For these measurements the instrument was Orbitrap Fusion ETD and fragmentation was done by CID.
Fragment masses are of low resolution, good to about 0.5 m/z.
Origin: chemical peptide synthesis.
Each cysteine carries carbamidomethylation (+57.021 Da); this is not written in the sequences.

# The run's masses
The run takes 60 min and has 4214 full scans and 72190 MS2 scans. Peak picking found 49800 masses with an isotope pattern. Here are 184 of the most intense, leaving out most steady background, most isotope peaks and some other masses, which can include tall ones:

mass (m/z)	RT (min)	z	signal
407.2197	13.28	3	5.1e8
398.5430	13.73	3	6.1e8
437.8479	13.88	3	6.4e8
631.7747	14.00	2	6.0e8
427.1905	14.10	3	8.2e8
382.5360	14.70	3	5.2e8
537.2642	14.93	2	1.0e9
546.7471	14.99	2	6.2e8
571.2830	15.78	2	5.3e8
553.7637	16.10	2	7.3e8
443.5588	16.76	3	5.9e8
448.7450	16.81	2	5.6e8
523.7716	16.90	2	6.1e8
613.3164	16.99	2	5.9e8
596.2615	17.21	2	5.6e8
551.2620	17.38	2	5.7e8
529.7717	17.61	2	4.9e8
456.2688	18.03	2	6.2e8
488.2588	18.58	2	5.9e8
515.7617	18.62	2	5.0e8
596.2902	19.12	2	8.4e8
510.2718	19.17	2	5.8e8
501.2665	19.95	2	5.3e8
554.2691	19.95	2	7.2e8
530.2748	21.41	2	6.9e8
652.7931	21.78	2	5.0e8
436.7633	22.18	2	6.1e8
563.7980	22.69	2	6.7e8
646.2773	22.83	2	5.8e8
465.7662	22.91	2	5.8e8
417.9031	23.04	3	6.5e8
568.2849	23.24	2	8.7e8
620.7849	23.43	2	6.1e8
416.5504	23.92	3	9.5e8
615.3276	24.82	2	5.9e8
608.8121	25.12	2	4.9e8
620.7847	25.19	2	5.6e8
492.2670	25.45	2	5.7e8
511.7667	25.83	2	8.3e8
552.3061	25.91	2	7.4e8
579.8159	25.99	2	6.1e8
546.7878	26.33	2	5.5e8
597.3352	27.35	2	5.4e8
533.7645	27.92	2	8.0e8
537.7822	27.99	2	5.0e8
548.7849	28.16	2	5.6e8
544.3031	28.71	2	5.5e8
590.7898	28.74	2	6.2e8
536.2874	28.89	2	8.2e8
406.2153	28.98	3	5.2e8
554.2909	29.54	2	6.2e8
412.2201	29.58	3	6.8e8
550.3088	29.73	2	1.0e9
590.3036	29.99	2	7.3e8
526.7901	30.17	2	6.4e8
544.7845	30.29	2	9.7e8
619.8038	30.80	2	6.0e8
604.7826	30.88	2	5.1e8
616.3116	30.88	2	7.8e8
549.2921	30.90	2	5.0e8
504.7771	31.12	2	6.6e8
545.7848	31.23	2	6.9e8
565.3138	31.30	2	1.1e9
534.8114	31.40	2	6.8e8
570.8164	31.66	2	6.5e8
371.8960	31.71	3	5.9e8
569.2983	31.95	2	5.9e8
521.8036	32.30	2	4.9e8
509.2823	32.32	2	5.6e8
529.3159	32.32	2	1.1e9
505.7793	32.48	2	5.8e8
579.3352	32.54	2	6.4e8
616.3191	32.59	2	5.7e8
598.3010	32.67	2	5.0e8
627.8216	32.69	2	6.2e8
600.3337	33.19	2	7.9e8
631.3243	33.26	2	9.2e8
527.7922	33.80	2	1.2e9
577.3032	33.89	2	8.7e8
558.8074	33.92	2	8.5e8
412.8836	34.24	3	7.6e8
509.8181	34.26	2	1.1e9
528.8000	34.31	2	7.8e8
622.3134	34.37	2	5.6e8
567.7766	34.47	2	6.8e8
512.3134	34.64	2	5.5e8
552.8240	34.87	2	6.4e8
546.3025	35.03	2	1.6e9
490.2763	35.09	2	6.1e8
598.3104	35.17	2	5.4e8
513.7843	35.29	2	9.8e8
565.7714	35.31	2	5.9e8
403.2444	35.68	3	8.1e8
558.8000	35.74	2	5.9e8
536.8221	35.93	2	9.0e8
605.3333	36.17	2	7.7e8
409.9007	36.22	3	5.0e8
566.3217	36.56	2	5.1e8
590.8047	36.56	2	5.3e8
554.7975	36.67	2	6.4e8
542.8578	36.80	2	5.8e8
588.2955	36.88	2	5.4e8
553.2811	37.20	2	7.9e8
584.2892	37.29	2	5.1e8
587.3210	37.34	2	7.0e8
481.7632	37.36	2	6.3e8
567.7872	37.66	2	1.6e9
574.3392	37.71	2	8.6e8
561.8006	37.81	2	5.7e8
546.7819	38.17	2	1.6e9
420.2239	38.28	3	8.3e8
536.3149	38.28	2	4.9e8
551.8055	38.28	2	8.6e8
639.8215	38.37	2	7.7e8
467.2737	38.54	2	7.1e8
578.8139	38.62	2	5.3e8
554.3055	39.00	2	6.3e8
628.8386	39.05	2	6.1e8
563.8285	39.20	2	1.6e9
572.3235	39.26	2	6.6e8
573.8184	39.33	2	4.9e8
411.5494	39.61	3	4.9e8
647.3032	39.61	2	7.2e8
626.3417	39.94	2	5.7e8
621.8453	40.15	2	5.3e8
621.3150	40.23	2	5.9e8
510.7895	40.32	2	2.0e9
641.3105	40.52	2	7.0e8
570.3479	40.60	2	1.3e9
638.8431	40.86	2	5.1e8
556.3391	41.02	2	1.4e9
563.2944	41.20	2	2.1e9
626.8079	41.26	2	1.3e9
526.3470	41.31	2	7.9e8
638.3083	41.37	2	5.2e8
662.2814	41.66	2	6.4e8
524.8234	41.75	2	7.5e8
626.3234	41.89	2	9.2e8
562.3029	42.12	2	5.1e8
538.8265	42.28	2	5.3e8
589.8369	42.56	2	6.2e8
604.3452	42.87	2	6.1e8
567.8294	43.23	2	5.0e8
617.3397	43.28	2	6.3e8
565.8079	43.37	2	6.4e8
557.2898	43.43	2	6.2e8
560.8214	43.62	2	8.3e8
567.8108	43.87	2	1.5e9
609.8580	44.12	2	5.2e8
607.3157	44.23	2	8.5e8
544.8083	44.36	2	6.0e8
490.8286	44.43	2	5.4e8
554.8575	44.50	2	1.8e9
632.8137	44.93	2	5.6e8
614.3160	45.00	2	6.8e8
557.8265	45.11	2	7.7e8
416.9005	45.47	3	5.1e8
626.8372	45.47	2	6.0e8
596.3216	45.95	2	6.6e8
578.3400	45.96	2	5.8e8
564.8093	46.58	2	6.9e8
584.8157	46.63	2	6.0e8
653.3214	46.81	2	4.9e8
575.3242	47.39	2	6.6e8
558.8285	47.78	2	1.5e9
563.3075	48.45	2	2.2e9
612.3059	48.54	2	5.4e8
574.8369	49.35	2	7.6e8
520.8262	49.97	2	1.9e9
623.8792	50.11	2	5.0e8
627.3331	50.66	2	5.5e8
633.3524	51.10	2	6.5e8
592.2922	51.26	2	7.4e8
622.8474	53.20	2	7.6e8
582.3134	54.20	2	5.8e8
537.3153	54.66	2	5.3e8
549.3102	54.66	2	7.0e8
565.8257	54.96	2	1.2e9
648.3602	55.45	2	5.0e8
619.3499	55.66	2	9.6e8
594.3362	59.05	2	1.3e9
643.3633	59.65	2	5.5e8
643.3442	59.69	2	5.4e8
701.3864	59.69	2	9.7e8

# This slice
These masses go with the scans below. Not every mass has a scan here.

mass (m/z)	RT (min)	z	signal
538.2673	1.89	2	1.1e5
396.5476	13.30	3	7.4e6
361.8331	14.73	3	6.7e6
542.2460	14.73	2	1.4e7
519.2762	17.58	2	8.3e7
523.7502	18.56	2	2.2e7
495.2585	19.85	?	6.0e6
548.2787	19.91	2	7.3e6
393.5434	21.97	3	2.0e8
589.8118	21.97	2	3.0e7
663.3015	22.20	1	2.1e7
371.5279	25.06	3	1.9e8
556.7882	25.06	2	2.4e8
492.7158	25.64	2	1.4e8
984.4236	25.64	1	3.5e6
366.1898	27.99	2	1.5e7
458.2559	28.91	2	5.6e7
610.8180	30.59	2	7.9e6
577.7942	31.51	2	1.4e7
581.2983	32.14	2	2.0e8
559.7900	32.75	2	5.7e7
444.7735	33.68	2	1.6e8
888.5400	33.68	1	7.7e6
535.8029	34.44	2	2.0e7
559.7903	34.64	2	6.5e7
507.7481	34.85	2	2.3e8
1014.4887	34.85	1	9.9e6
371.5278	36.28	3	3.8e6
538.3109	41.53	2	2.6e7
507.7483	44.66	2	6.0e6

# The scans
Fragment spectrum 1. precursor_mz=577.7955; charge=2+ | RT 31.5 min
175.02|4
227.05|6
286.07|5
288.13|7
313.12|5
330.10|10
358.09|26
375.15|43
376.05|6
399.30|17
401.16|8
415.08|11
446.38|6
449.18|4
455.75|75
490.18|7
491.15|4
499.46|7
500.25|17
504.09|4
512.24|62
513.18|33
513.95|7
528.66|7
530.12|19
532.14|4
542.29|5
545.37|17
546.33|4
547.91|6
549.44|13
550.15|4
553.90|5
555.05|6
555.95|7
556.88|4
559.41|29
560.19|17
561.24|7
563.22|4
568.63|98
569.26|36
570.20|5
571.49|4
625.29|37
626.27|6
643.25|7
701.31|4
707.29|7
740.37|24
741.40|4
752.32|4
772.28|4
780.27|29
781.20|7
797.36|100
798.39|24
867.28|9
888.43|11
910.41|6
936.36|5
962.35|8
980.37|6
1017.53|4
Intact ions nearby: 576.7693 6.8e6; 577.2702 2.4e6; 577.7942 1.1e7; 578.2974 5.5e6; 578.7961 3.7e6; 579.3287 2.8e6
Putative peptide: [+42.0106]-SDLGDIHSIR 0.90
Assigned peaks:
797.36 y7
568.63 p-H2O++
455.75 y8++
512.24 y4
375.15 y3
625.29 y5
780.27 b7
358.09 b3
740.37 y6
798.39 y7 13C
530.12 b5
399.30 y7++
415.08 b4
330.10 a3
867.28 b8
962.35 b9-H2O
643.25 b6
288.13 y2
781.20 b7 13C
227.05 b2-H2O
376.05 y3 13C
980.37 b9
626.27 y5 13C
910.41 y8
313.12 y5++
741.40 y6 13C
175.02 y1
752.32 a7

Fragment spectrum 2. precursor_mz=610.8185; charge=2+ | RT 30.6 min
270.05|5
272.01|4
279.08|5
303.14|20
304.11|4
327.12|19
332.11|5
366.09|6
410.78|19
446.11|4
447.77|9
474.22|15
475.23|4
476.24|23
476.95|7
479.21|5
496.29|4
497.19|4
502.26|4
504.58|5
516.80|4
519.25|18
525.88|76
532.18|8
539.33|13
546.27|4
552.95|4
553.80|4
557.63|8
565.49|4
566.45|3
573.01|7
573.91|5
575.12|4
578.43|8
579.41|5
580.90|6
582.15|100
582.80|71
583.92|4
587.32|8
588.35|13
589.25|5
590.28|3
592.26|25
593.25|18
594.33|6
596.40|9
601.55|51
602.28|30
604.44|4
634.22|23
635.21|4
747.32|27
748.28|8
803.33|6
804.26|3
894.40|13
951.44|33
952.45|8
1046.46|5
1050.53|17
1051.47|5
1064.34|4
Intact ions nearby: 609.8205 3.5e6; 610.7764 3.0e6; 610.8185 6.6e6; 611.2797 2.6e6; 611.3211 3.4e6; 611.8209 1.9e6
Putative peptide: [+42.0106]-QVGFIDSEKR 0.90
Assigned peaks:
525.88 y9++
601.55 p-H2O++
951.44 y8
747.32 y6
634.22 y5
476.24 y8++
303.14 y2
327.12 b3
519.25 y4
1050.53 y9
474.22 b4
894.40 y7
447.77 y7++
587.32 b5
748.28 y6 13C
952.45 y8 13C
270.05 b2
1046.46 b9
1051.47 y9 13C
446.11 a4
635.21 y5 13C
502.26 y4-NH3
475.23 b4 13C

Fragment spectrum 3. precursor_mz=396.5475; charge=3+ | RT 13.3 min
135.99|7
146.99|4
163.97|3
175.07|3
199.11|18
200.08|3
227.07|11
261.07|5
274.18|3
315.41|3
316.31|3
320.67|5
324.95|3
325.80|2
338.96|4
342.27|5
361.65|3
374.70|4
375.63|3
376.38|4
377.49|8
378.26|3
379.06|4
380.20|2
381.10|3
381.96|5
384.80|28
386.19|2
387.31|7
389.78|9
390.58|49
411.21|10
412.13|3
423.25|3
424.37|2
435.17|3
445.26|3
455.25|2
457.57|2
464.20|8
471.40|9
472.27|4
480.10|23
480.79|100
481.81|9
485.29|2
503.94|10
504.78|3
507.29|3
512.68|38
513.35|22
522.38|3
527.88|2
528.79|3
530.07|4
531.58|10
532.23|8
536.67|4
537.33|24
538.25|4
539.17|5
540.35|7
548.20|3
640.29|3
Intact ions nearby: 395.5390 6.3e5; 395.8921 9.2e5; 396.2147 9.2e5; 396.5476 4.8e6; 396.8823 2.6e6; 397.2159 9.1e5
Putative peptide: [+26.0157]-HPSSLTQHVR 0.80 or something unlisted 0.20
Assigned peaks:
390.58 p-H2O+++
512.68 y9++
503.94 y9-H2O++
411.21 y3
539.17 y4
261.07 b2
548.20 b5
640.29 y5
274.18 y2
175.07 y1
163.97 b1
435.17 b4
412.13 y3 13C

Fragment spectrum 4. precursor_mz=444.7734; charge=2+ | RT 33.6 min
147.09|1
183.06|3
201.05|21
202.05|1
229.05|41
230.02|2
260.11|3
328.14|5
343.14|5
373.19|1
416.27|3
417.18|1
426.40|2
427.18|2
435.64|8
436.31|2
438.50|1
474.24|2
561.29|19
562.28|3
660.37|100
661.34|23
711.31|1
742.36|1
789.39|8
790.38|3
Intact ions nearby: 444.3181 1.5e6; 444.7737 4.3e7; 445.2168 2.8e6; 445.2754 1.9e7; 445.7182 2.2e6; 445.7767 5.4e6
Putative peptide: VEVSTLLK 0.99
Assigned peaks:
660.37 y6
229.05 b2
661.34 y6 13C
201.05 a2
561.29 y5
789.39 y7
435.64 p-H2O++
328.14 b3
562.28 y5 13C
790.38 y7 13C
260.11 y2
742.36 b7
147.09 y1
373.19 y3

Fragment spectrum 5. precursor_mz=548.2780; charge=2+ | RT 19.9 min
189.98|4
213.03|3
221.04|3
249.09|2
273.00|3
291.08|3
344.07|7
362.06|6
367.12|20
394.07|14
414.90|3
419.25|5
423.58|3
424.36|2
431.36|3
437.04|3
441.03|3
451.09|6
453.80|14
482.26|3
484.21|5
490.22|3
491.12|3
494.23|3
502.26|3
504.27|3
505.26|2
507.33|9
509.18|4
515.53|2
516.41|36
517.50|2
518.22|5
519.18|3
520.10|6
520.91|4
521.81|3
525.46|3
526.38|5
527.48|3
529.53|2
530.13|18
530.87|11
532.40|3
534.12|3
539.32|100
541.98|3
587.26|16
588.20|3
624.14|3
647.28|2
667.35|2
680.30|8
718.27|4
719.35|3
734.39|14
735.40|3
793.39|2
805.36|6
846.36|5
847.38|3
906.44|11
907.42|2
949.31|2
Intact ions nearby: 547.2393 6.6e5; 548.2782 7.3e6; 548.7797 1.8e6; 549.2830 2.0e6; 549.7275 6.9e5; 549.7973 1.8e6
Putative peptide: [+42.0106]-M[+15.9949]TAFPASGKK 0.99
Assigned peaks:
539.32 p-H2O++
587.26 y6
734.39 y7
453.80 y9++
394.07 y8-H2O++
906.44 y9
344.07 b3-H2O
805.36 y8
362.06 b3
419.25 y4
509.18 b4
189.98 b1
735.40 y7 13C
491.12 b4-H2O
273.00 b2-H2O
291.08 b2
490.22 y5
907.42 y9 13C
949.31 b9

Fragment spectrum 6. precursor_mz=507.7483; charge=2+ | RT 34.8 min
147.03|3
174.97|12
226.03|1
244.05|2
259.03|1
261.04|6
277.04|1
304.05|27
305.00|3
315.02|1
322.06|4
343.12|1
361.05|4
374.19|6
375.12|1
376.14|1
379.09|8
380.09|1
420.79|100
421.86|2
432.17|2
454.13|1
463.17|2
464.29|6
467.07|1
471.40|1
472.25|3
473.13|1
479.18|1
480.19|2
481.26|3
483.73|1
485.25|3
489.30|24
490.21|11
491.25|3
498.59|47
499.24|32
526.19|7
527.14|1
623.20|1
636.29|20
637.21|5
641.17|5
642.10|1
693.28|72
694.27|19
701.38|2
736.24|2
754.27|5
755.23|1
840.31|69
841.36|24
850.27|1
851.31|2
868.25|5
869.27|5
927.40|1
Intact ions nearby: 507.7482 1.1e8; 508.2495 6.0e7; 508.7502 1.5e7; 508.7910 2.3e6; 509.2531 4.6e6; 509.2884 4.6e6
Putative peptide: SSFGFDINK 0.99
Assigned peaks:
420.79 y7++
693.28 y6
840.31 y7
498.59 p-H2O++
304.05 b3-H2O
489.30 y4
841.36 y7 13C
636.29 y5
694.27 y6 13C
174.97 b2
379.09 b4
526.19 b5
464.29 y8++
261.04 y2
374.19 y3
641.17 b6
868.25 b8
754.27 b7
637.21 y5 13C
322.06 b3
361.05 b4-H2O
472.25 y4-NH3
736.24 b7-H2O
851.31 b8-NH3
755.23 b7 13C
375.12 y3 13C
380.09 b4 13C
642.10 b6 13C
527.14 b5 13C

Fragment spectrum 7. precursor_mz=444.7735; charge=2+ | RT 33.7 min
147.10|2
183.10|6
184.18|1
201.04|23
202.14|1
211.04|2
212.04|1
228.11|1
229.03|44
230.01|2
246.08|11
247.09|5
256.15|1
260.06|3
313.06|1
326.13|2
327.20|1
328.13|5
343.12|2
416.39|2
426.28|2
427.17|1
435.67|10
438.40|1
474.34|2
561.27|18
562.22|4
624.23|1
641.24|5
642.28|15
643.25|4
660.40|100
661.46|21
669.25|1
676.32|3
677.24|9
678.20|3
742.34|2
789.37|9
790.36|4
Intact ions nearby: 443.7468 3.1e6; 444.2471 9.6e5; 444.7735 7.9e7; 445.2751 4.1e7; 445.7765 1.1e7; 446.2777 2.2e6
Same precursor as scan 4 and at about the same time. The peaks in common include scan 4's b2, b3, b7, y2, y5, y6 and y7.
Putative peptide: VEVSTLLK 0.99
Assigned peaks:
660.40 y6
229.03 b2
201.04 a2
661.46 y6 13C
561.27 y5
642.28 y6-H2O
435.67 p-H2O++
789.37 y7
328.13 b3
562.22 y5 13C
790.36 y7 13C
260.06 y2
211.04 b2-H2O
742.34 b7

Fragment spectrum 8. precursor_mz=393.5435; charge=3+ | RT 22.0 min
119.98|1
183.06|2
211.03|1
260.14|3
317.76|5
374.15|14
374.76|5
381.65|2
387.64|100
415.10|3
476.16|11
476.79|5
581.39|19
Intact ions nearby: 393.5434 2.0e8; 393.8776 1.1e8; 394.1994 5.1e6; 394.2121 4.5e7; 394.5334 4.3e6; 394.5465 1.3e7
Putative peptide: QVGFIDSEKR 0.90
Assigned peaks:
387.64 p-H2O+++
374.15 y6++ or b7++
476.16 y8++
317.76 y5++
260.14 y4++

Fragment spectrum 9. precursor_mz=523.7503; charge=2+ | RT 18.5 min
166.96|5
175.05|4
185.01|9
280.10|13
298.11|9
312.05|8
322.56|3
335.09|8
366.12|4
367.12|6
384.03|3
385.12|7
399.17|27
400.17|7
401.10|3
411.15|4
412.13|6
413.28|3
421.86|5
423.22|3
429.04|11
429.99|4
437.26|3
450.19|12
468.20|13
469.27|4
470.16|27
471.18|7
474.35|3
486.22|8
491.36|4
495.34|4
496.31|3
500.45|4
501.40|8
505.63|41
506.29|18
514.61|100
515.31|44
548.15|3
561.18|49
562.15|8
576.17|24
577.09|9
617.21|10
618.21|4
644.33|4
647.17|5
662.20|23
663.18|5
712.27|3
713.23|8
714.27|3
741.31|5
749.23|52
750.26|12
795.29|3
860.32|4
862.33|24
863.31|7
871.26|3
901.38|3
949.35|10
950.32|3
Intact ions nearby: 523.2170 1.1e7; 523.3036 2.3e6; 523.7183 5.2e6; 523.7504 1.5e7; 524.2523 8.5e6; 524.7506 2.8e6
Putative peptide: PSISTPECR 0.99
Assigned peaks:
514.61 p-H2O++
749.23 y6
561.18 y4
862.33 y7
662.20 y5
280.10 b3-H2O
468.20 b5-H2O
750.26 y6 13C
949.35 y8
185.01 b2
298.11 b3
335.09 y2
562.15 y4 13C
486.22 b5
385.12 b4
863.31 y7 13C
367.12 b4-H2O
663.18 y5 13C
166.96 b2-H2O
175.05 y1
469.27 b5-H2O 13C
950.32 y8 13C
712.27 b7

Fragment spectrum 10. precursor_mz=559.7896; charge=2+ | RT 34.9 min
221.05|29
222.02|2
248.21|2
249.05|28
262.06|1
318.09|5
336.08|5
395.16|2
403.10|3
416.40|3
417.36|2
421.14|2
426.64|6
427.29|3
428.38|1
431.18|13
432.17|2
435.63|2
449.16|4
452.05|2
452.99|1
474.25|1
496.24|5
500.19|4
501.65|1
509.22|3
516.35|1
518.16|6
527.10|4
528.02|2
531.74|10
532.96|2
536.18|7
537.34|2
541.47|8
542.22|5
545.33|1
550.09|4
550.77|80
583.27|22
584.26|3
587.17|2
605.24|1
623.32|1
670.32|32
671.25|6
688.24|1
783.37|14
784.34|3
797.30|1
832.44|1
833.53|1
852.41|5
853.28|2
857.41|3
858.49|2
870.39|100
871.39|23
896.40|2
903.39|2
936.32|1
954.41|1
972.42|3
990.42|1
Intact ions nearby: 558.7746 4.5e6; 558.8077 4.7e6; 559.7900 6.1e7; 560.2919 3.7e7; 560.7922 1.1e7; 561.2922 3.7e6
Putative peptide: TFSISSTFTK 0.99
Assigned peaks:
870.39 y8
550.77 p-H2O++
670.32 y6
221.05 a2
249.05 b2
871.39 b8
583.27 y5
783.37 y7
431.18 b4-H2O
536.18 b5
518.16 b5-H2O
671.25 y6 13C
852.41 y8-H2O
336.08 b3
318.09 b3-H2O
496.24 y4
449.16 b4
784.34 y7 13C
584.26 y5 13C
972.42 b9
509.22 y9++
537.34 b5 13C
395.16 y3
432.17 b4-H2O 13C

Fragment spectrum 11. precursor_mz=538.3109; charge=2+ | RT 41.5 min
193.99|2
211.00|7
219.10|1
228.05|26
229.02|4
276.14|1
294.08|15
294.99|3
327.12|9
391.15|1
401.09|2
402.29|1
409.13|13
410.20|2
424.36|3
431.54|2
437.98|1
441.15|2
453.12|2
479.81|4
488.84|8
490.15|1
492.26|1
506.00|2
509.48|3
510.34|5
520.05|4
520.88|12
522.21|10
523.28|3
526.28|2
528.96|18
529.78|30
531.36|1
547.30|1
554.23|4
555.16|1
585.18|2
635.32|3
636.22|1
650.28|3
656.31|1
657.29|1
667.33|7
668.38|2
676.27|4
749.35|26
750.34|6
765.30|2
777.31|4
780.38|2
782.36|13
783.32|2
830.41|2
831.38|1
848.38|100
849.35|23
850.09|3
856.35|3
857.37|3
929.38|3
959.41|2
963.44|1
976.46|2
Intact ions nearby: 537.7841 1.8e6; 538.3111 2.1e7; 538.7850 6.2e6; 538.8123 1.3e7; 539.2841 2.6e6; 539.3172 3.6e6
Putative peptide: VQVNLIDFK 0.99
Assigned peaks:
848.38 y7
228.05 b2
749.35 y6
849.35 y7 13C
294.08 y2
782.36 b7
409.13 y3
522.21 y4
327.12 b3
488.84 y8++
211.00 b2-NH3
667.33 b6
750.34 y6 13C
554.23 b5
650.28 b6-NH3
635.32 y5
523.28 y4 13C
929.38 b8
783.32 b7 13C
410.20 y3 13C
765.30 b7-NH3
668.38 b6 13C
555.16 b5 13C
636.22 y5 13C

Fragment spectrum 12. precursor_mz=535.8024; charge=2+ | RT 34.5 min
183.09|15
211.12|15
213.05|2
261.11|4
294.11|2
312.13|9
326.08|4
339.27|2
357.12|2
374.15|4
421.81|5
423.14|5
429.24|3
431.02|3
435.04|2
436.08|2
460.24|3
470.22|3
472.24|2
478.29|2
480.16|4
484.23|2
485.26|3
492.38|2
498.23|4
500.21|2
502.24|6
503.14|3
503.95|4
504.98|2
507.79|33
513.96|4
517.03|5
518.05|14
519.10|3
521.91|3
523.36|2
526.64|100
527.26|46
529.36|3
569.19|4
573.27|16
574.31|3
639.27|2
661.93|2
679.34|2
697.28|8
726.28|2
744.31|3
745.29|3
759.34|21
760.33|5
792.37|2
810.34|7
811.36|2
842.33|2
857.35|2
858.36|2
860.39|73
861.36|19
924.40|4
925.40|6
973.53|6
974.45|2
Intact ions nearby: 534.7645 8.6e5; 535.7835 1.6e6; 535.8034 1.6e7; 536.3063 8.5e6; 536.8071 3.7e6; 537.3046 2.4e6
Putative peptide: PLTWAQLNK 0.99
Assigned peaks:
526.64 p-H2O++
860.39 y7
759.34 y6
861.36 y7 13C
573.27 y5
183.09 a2
211.12 b2
312.13 b3
697.28 b6
810.34 b7
973.53 y8
502.24 y4
760.33 y6 13C
924.40 b8
569.19 b5
374.15 y3
480.16 b4-H2O
498.23 b4
261.11 y2
470.22 a4
574.31 y5 13C
485.26 y4-NH3
357.12 y3-NH3
842.33 y7-H2O
294.11 b3-H2O
974.45 y8 13C
811.36 b7 13C
679.34 b6-H2O
484.23 y4-H2O
792.37 b7-H2O

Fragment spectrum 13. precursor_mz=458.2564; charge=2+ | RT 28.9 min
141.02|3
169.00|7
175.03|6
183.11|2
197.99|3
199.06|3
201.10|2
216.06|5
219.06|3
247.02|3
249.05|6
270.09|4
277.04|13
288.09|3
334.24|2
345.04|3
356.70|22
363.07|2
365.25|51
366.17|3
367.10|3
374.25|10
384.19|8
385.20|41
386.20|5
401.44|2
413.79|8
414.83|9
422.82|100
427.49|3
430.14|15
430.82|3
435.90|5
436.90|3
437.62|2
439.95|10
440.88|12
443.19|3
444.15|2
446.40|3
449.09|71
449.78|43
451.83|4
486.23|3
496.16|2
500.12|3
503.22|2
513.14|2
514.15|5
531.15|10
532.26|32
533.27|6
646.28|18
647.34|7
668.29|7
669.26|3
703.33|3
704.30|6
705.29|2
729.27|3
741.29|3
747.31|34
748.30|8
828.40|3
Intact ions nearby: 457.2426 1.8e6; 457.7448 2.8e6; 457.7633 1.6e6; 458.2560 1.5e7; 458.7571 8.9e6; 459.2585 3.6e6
Putative peptide: APTNFPLR 0.99
Assigned peaks:
422.82 y7++
449.09 p-H2O++
365.25 y6-H2O++
385.20 y3
747.31 y6
532.26 y4
646.28 y5
374.25 y6++
531.15 b5
748.30 y6 13C
384.19 b4
169.00 b2
647.34 y5 13C
533.27 y4 13C
175.03 y1
386.20 y3 13C
514.15 b5-NH3
141.02 a2
288.09 y2
729.27 y6-H2O
741.29 b7
503.22 a5
513.14 b5-H2O

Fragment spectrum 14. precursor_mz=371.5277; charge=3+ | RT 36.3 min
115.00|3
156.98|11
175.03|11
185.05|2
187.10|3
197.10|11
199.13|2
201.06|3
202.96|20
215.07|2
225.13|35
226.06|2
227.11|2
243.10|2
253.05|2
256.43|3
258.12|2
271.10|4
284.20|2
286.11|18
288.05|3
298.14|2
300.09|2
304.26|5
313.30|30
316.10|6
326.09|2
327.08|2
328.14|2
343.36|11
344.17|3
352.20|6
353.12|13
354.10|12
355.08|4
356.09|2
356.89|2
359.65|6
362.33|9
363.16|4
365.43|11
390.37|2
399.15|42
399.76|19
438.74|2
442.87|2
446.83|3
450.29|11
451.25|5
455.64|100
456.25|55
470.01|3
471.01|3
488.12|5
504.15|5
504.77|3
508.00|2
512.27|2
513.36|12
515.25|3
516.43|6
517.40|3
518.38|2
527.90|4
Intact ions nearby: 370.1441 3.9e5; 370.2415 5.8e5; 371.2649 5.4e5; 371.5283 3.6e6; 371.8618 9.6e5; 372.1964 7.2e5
Relative to scan 1, this peptide measures about 42.02 Da lighter. The peaks in common include scan 1's y1, y4, y5++, y7++ and y8++. Moved by the same mass: scan 1's b3 to 316.10, b5 to 488.12.
Putative peptide: SDLGDIHSIR 0.99
Assigned peaks:
455.64 y8++
399.15 y7++
313.30 y5++
202.96 b2
513.36 y9++
365.43 p-H2O+++
156.98 y1-H2O
175.03 y1
316.10 b3
488.12 b5
512.27 y4

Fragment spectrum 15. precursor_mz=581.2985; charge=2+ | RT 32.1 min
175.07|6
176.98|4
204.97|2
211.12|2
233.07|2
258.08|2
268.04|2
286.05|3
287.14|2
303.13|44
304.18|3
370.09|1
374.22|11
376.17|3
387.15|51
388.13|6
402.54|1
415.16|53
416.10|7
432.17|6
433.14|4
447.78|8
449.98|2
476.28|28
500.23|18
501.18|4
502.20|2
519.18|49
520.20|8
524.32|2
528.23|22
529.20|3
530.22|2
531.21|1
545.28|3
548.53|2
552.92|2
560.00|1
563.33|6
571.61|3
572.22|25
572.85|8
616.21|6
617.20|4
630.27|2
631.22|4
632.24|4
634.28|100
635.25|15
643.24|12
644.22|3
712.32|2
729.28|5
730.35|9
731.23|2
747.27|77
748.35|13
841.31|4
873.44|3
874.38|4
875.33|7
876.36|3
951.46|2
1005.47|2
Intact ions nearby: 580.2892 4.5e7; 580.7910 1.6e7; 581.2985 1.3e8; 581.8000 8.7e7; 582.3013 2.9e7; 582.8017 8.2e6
Relative to scan 2, the neutral mass is about 59.04 Da lighter. The peaks in common include that scan's y2, y4, y5, y6, y7++, y8 and y8++. Moved by the same mass: that scan's b3 to 268.04, b4 to 415.16, b5 to 528.23.
Putative peptide: [-17.0265]-QVGFIDSEKR 0.99
Assigned peaks:
634.28 y5
747.27 y6
415.16 b4
387.15 a4
519.18 y4
303.13 y2
476.28 y8++
572.22 p-H2O++
528.23 b5
500.23 a5
635.25 y5 13C
748.35 y6 13C
643.24 b6
374.22 y6++
730.35 b7 or y6-NH3
520.20 y4 13C
447.78 y7++
416.10 b4 13C
175.07 y1
432.17 y3
616.21 y5-H2O
729.28 y6-H2O
841.31 b8-H2O
529.20 b5 13C
286.05 y2-NH3
644.22 b6 13C
951.46 y8
712.32 b7-H2O
268.04 b3

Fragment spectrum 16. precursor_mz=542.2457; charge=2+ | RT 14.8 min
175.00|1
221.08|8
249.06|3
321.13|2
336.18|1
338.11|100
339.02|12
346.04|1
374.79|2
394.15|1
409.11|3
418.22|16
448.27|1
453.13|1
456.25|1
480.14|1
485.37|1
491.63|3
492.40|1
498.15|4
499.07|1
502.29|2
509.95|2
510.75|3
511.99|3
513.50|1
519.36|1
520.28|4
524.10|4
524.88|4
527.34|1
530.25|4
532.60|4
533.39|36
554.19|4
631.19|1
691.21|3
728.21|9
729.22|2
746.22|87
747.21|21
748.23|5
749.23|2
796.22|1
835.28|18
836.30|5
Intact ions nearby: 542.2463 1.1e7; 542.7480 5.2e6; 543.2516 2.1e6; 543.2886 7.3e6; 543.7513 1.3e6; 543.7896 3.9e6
Putative peptide: TFSGHTDYR 0.99
Assigned peaks:
338.11 y2
746.22 b7
533.39 p-H2O++
747.21 b7 13C
835.28 y7
418.22 y7++
728.21 b7-H2O
221.08 a2
836.30 y7 13C
530.25 b5
554.19 y4
249.06 b2
409.11 y7-H2O++
691.21 y5
491.63 y8++
631.19 b6
453.13 y3

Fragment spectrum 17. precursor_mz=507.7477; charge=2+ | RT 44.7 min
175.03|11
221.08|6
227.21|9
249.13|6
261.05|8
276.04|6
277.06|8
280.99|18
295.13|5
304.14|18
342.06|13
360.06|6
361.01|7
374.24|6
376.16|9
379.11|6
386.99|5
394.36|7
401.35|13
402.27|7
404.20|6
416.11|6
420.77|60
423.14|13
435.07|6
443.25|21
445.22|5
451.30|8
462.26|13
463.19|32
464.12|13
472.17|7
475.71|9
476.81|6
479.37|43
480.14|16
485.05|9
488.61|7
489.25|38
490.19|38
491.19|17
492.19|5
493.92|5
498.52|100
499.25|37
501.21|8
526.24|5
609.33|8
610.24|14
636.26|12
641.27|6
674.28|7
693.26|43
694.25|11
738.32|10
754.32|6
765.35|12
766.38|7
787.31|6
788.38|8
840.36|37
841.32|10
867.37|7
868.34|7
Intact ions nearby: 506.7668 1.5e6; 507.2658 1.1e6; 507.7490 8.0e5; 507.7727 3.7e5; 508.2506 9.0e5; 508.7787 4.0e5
The same precursor as scan 6, but 10 min later. Shared peaks include scan 6's b8, y2, y3, y4, y5, y6, y7 and y7++.
Putative peptide: SSFGFDINK 0.99
Assigned peaks:
498.52 p-H2O++
420.77 y7++
693.26 y6
489.25 y4
840.36 y7
304.14 b3-H2O
636.26 y5
175.03 b2
694.25 y6 13C
841.32 y7 13C
261.05 y2
472.17 y4-NH3
868.34 b8
361.01 b4-H2O
754.32 b7
374.24 y3
641.27 b6
379.11 b4
526.24 b5

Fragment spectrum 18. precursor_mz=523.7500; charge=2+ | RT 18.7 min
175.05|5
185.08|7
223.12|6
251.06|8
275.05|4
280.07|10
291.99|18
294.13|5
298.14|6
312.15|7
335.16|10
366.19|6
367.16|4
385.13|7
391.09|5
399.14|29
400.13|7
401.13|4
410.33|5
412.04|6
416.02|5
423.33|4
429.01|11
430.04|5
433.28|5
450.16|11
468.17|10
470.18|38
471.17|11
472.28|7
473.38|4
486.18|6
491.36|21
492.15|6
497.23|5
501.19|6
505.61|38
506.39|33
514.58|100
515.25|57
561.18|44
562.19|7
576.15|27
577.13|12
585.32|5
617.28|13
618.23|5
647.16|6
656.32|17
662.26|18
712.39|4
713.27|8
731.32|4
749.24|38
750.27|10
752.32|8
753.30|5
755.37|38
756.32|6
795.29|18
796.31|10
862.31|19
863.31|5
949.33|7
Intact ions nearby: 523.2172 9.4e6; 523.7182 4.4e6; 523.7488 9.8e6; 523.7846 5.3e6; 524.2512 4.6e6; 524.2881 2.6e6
Same precursor as scan 9 and at about the same time. Shared peaks include that scan's b7, y1, y2, y4, y5, y6, y7 and y8.
Putative peptide: PSISTPECR 0.99
Assigned peaks:
514.58 p-H2O++
561.18 y4
749.24 y6
862.31 y7
662.26 y5
750.27 y6 13C
280.07 b3-H2O
335.16 y2
468.17 b5-H2O
385.13 b4
185.08 b2
562.19 y4 13C
949.33 y8
486.18 b5
298.14 b3
175.05 y1
863.31 y7 13C
712.39 b7
731.32 y6-H2O

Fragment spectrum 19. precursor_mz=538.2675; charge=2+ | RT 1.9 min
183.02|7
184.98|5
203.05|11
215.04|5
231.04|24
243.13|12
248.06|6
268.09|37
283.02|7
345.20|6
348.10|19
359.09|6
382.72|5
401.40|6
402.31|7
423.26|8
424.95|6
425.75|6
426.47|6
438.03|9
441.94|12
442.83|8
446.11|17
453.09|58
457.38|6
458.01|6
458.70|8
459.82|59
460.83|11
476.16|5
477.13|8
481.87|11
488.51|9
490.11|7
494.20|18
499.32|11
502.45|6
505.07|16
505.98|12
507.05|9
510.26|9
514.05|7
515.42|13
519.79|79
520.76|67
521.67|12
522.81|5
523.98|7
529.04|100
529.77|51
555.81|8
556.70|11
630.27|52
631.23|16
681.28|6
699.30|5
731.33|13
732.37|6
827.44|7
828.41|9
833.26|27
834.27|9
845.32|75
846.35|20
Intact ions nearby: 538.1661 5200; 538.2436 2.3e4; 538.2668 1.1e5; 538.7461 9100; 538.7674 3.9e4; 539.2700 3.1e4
Putative peptide: TENTPGVETK 0.99
Assigned peaks:
529.04 p-H2O++
845.32 y8
630.27 y6
231.04 b2
846.35 y8 13C
446.11 b4
631.23 y6 13C
731.33 y7
203.05 a2
828.41 b8
423.26 y8++
827.44 y8-H2O
681.28 b7-H2O
359.09 y3-H2O
732.37 y7 13C
345.20 b3
248.06 y2
699.30 b7
476.16 y4

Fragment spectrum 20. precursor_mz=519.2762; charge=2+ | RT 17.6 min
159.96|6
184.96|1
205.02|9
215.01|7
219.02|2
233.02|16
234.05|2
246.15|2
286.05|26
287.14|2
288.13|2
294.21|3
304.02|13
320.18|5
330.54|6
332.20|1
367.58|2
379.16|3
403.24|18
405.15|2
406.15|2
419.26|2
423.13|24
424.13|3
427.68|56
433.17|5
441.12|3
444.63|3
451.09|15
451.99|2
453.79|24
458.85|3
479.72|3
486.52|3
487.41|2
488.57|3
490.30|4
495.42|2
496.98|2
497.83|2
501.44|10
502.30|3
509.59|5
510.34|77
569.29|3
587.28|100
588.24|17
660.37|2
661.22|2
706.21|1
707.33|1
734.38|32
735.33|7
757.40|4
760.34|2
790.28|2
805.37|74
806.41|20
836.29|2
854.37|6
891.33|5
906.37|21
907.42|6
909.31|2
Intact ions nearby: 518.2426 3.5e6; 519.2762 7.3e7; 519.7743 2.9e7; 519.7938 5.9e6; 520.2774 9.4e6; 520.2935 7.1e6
Relative to scan 5, this peptide measures about 58.00 Da lighter. The peaks in common include scan 5's y4, y5, y6, y7, y8, y9 and y9++. Shifted by that mass: that scan's b2 to 233.02, b3 to 304.02, b4 to 451.09, b9 to 891.33.
Putative peptide: MTAFPASGKK 0.99
Assigned peaks:
587.28 y6
510.34 p-H2O++
805.37 y8
734.38 y7
286.05 b3-H2O
423.13 a4
453.79 y9++
906.37 y9
806.41 y8 13C
403.24 y8++
588.24 y6 13C
233.02 b2
451.09 b4
304.02 b3
205.02 a2
215.01 b2-H2O
907.42 y9 13C
891.33 b9
433.17 b4-H2O
490.30 y5
294.21 y6++
569.29 y6-H2O
451.99 b4 13C
419.26 y4
706.21 b7

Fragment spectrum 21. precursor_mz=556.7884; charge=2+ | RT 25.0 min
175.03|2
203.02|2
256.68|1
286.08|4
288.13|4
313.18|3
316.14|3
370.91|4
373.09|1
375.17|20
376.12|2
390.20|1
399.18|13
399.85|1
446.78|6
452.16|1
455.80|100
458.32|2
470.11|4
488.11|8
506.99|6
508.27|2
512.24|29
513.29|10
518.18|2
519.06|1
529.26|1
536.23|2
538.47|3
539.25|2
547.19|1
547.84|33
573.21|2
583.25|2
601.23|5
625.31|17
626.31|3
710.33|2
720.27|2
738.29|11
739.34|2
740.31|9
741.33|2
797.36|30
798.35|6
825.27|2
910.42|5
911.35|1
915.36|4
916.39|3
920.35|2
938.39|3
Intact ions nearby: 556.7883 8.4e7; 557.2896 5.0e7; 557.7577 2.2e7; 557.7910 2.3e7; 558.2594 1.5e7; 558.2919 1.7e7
Same neutral mass as scan 14, at another charge, but 11 min earlier. Shared peaks include that scan's b2, b3, b5, y4, y5++, y7++ and y8++.
Putative peptide: SDLGDIHSIR 0.99
Assigned peaks:
455.80 y8++
547.84 p-H2O++
797.36 y7
512.24 y4
375.17 y3
625.31 y5
399.18 y7++
738.29 b7
513.29 y4 13C
740.31 y6
488.11 b5
798.35 y7 13C
601.23 b6
470.11 b5-H2O
313.18 y5++
938.39 b9
626.31 y5 13C
316.14 b3
825.27 b8
583.25 b6-H2O
710.33 a7
920.35 b9-H2O
739.34 b7 13C
741.33 y6 13C
720.27 b7-H2O
376.12 y3 13C
203.02 b2

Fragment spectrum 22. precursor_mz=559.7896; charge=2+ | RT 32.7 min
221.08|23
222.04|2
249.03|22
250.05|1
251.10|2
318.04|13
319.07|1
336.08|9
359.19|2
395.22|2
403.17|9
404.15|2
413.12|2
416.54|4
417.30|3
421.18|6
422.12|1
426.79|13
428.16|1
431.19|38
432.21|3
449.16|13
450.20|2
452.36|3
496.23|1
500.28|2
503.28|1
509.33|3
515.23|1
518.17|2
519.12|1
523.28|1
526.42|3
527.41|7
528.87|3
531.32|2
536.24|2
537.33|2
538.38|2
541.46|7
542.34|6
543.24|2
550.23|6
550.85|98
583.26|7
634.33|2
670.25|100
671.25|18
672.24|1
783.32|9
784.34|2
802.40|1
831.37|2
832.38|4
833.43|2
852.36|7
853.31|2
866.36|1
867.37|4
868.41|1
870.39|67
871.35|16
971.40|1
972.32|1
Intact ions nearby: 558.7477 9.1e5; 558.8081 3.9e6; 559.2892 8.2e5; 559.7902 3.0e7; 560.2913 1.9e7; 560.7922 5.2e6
The same precursor as scan 10, but 2 min earlier. Recurring here: that scan's b3, b4, b5, y5, y6, y7, y8 and y9++.
Putative peptide: TFSISSTFTK 0.99
Assigned peaks:
670.25 y6
550.85 p-H2O++
870.39 y8
431.19 b4-H2O
221.08 a2
249.03 b2
671.25 y6 13C
318.04 b3-H2O
449.16 b4
426.79 y8-H2O++
783.32 y7
336.08 b3
852.36 y8-H2O
583.26 y5
421.18 a4
509.33 y9++
432.21 b4-H2O 13C
536.24 b5
450.20 b4 13C
518.17 b5-H2O
784.34 y7 13C

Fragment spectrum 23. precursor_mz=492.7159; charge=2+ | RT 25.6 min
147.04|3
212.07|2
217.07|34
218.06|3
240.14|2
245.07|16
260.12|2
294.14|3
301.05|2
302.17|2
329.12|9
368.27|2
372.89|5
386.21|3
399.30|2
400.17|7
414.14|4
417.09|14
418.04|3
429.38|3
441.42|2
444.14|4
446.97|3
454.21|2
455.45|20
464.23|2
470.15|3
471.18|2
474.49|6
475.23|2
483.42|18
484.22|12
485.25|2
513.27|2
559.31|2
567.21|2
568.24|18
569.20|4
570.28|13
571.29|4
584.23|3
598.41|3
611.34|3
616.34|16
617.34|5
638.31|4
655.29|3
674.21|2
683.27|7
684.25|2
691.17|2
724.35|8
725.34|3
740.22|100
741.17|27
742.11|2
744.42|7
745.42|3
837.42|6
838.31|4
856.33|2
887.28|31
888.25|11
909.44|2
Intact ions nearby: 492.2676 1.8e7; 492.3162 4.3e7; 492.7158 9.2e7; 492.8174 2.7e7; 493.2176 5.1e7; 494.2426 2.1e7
Putative peptide: PFGDNCFK 0.99
Assigned peaks:
740.22 y6
217.07 a2
887.28 y7
741.17 y6 13C
568.24 y4
483.42 p-H2O++
245.07 b2
417.09 b4
888.25 y7 13C
683.27 y5
838.31 b7
444.14 y7++
569.20 y4 13C
294.14 y2
418.04 b4 13C
147.04 y1
302.17 b3
454.21 y3
684.25 y5 13C
691.17 b6
674.21 b6-NH3

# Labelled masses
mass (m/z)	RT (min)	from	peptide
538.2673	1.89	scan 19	TENTPGVETK
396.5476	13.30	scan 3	[+26.0157]-HPSSLTQHVR (uncertain)
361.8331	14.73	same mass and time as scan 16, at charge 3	TFSGHTDYR
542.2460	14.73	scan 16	TFSGHTDYR
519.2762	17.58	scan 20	MTAFPASGKK
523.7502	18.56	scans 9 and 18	PSISTPECR
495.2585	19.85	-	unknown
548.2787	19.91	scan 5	[+42.0106]-M[+15.9949]TAFPASGKK
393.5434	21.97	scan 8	QVGFIDSEKR
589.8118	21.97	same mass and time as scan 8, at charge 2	QVGFIDSEKR
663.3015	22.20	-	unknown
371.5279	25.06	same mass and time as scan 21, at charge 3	SDLGDIHSIR
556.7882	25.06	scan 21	SDLGDIHSIR
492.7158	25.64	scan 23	PFGDNCFK
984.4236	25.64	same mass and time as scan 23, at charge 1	PFGDNCFK
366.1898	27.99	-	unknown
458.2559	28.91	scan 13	APTNFPLR
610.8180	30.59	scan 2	[+42.0106]-QVGFIDSEKR
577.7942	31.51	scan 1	[+42.0106]-SDLGDIHSIR
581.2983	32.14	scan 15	[-17.0265]-QVGFIDSEKR
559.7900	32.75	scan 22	TFSISSTFTK
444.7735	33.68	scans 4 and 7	VEVSTLLK
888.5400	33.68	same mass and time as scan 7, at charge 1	VEVSTLLK
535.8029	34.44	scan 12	PLTWAQLNK
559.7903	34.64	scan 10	TFSISSTFTK
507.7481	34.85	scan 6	SSFGFDINK
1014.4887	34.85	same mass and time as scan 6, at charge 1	SSFGFDINK
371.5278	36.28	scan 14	SDLGDIHSIR
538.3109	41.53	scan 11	VQVNLIDFK
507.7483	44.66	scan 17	SSFGFDINK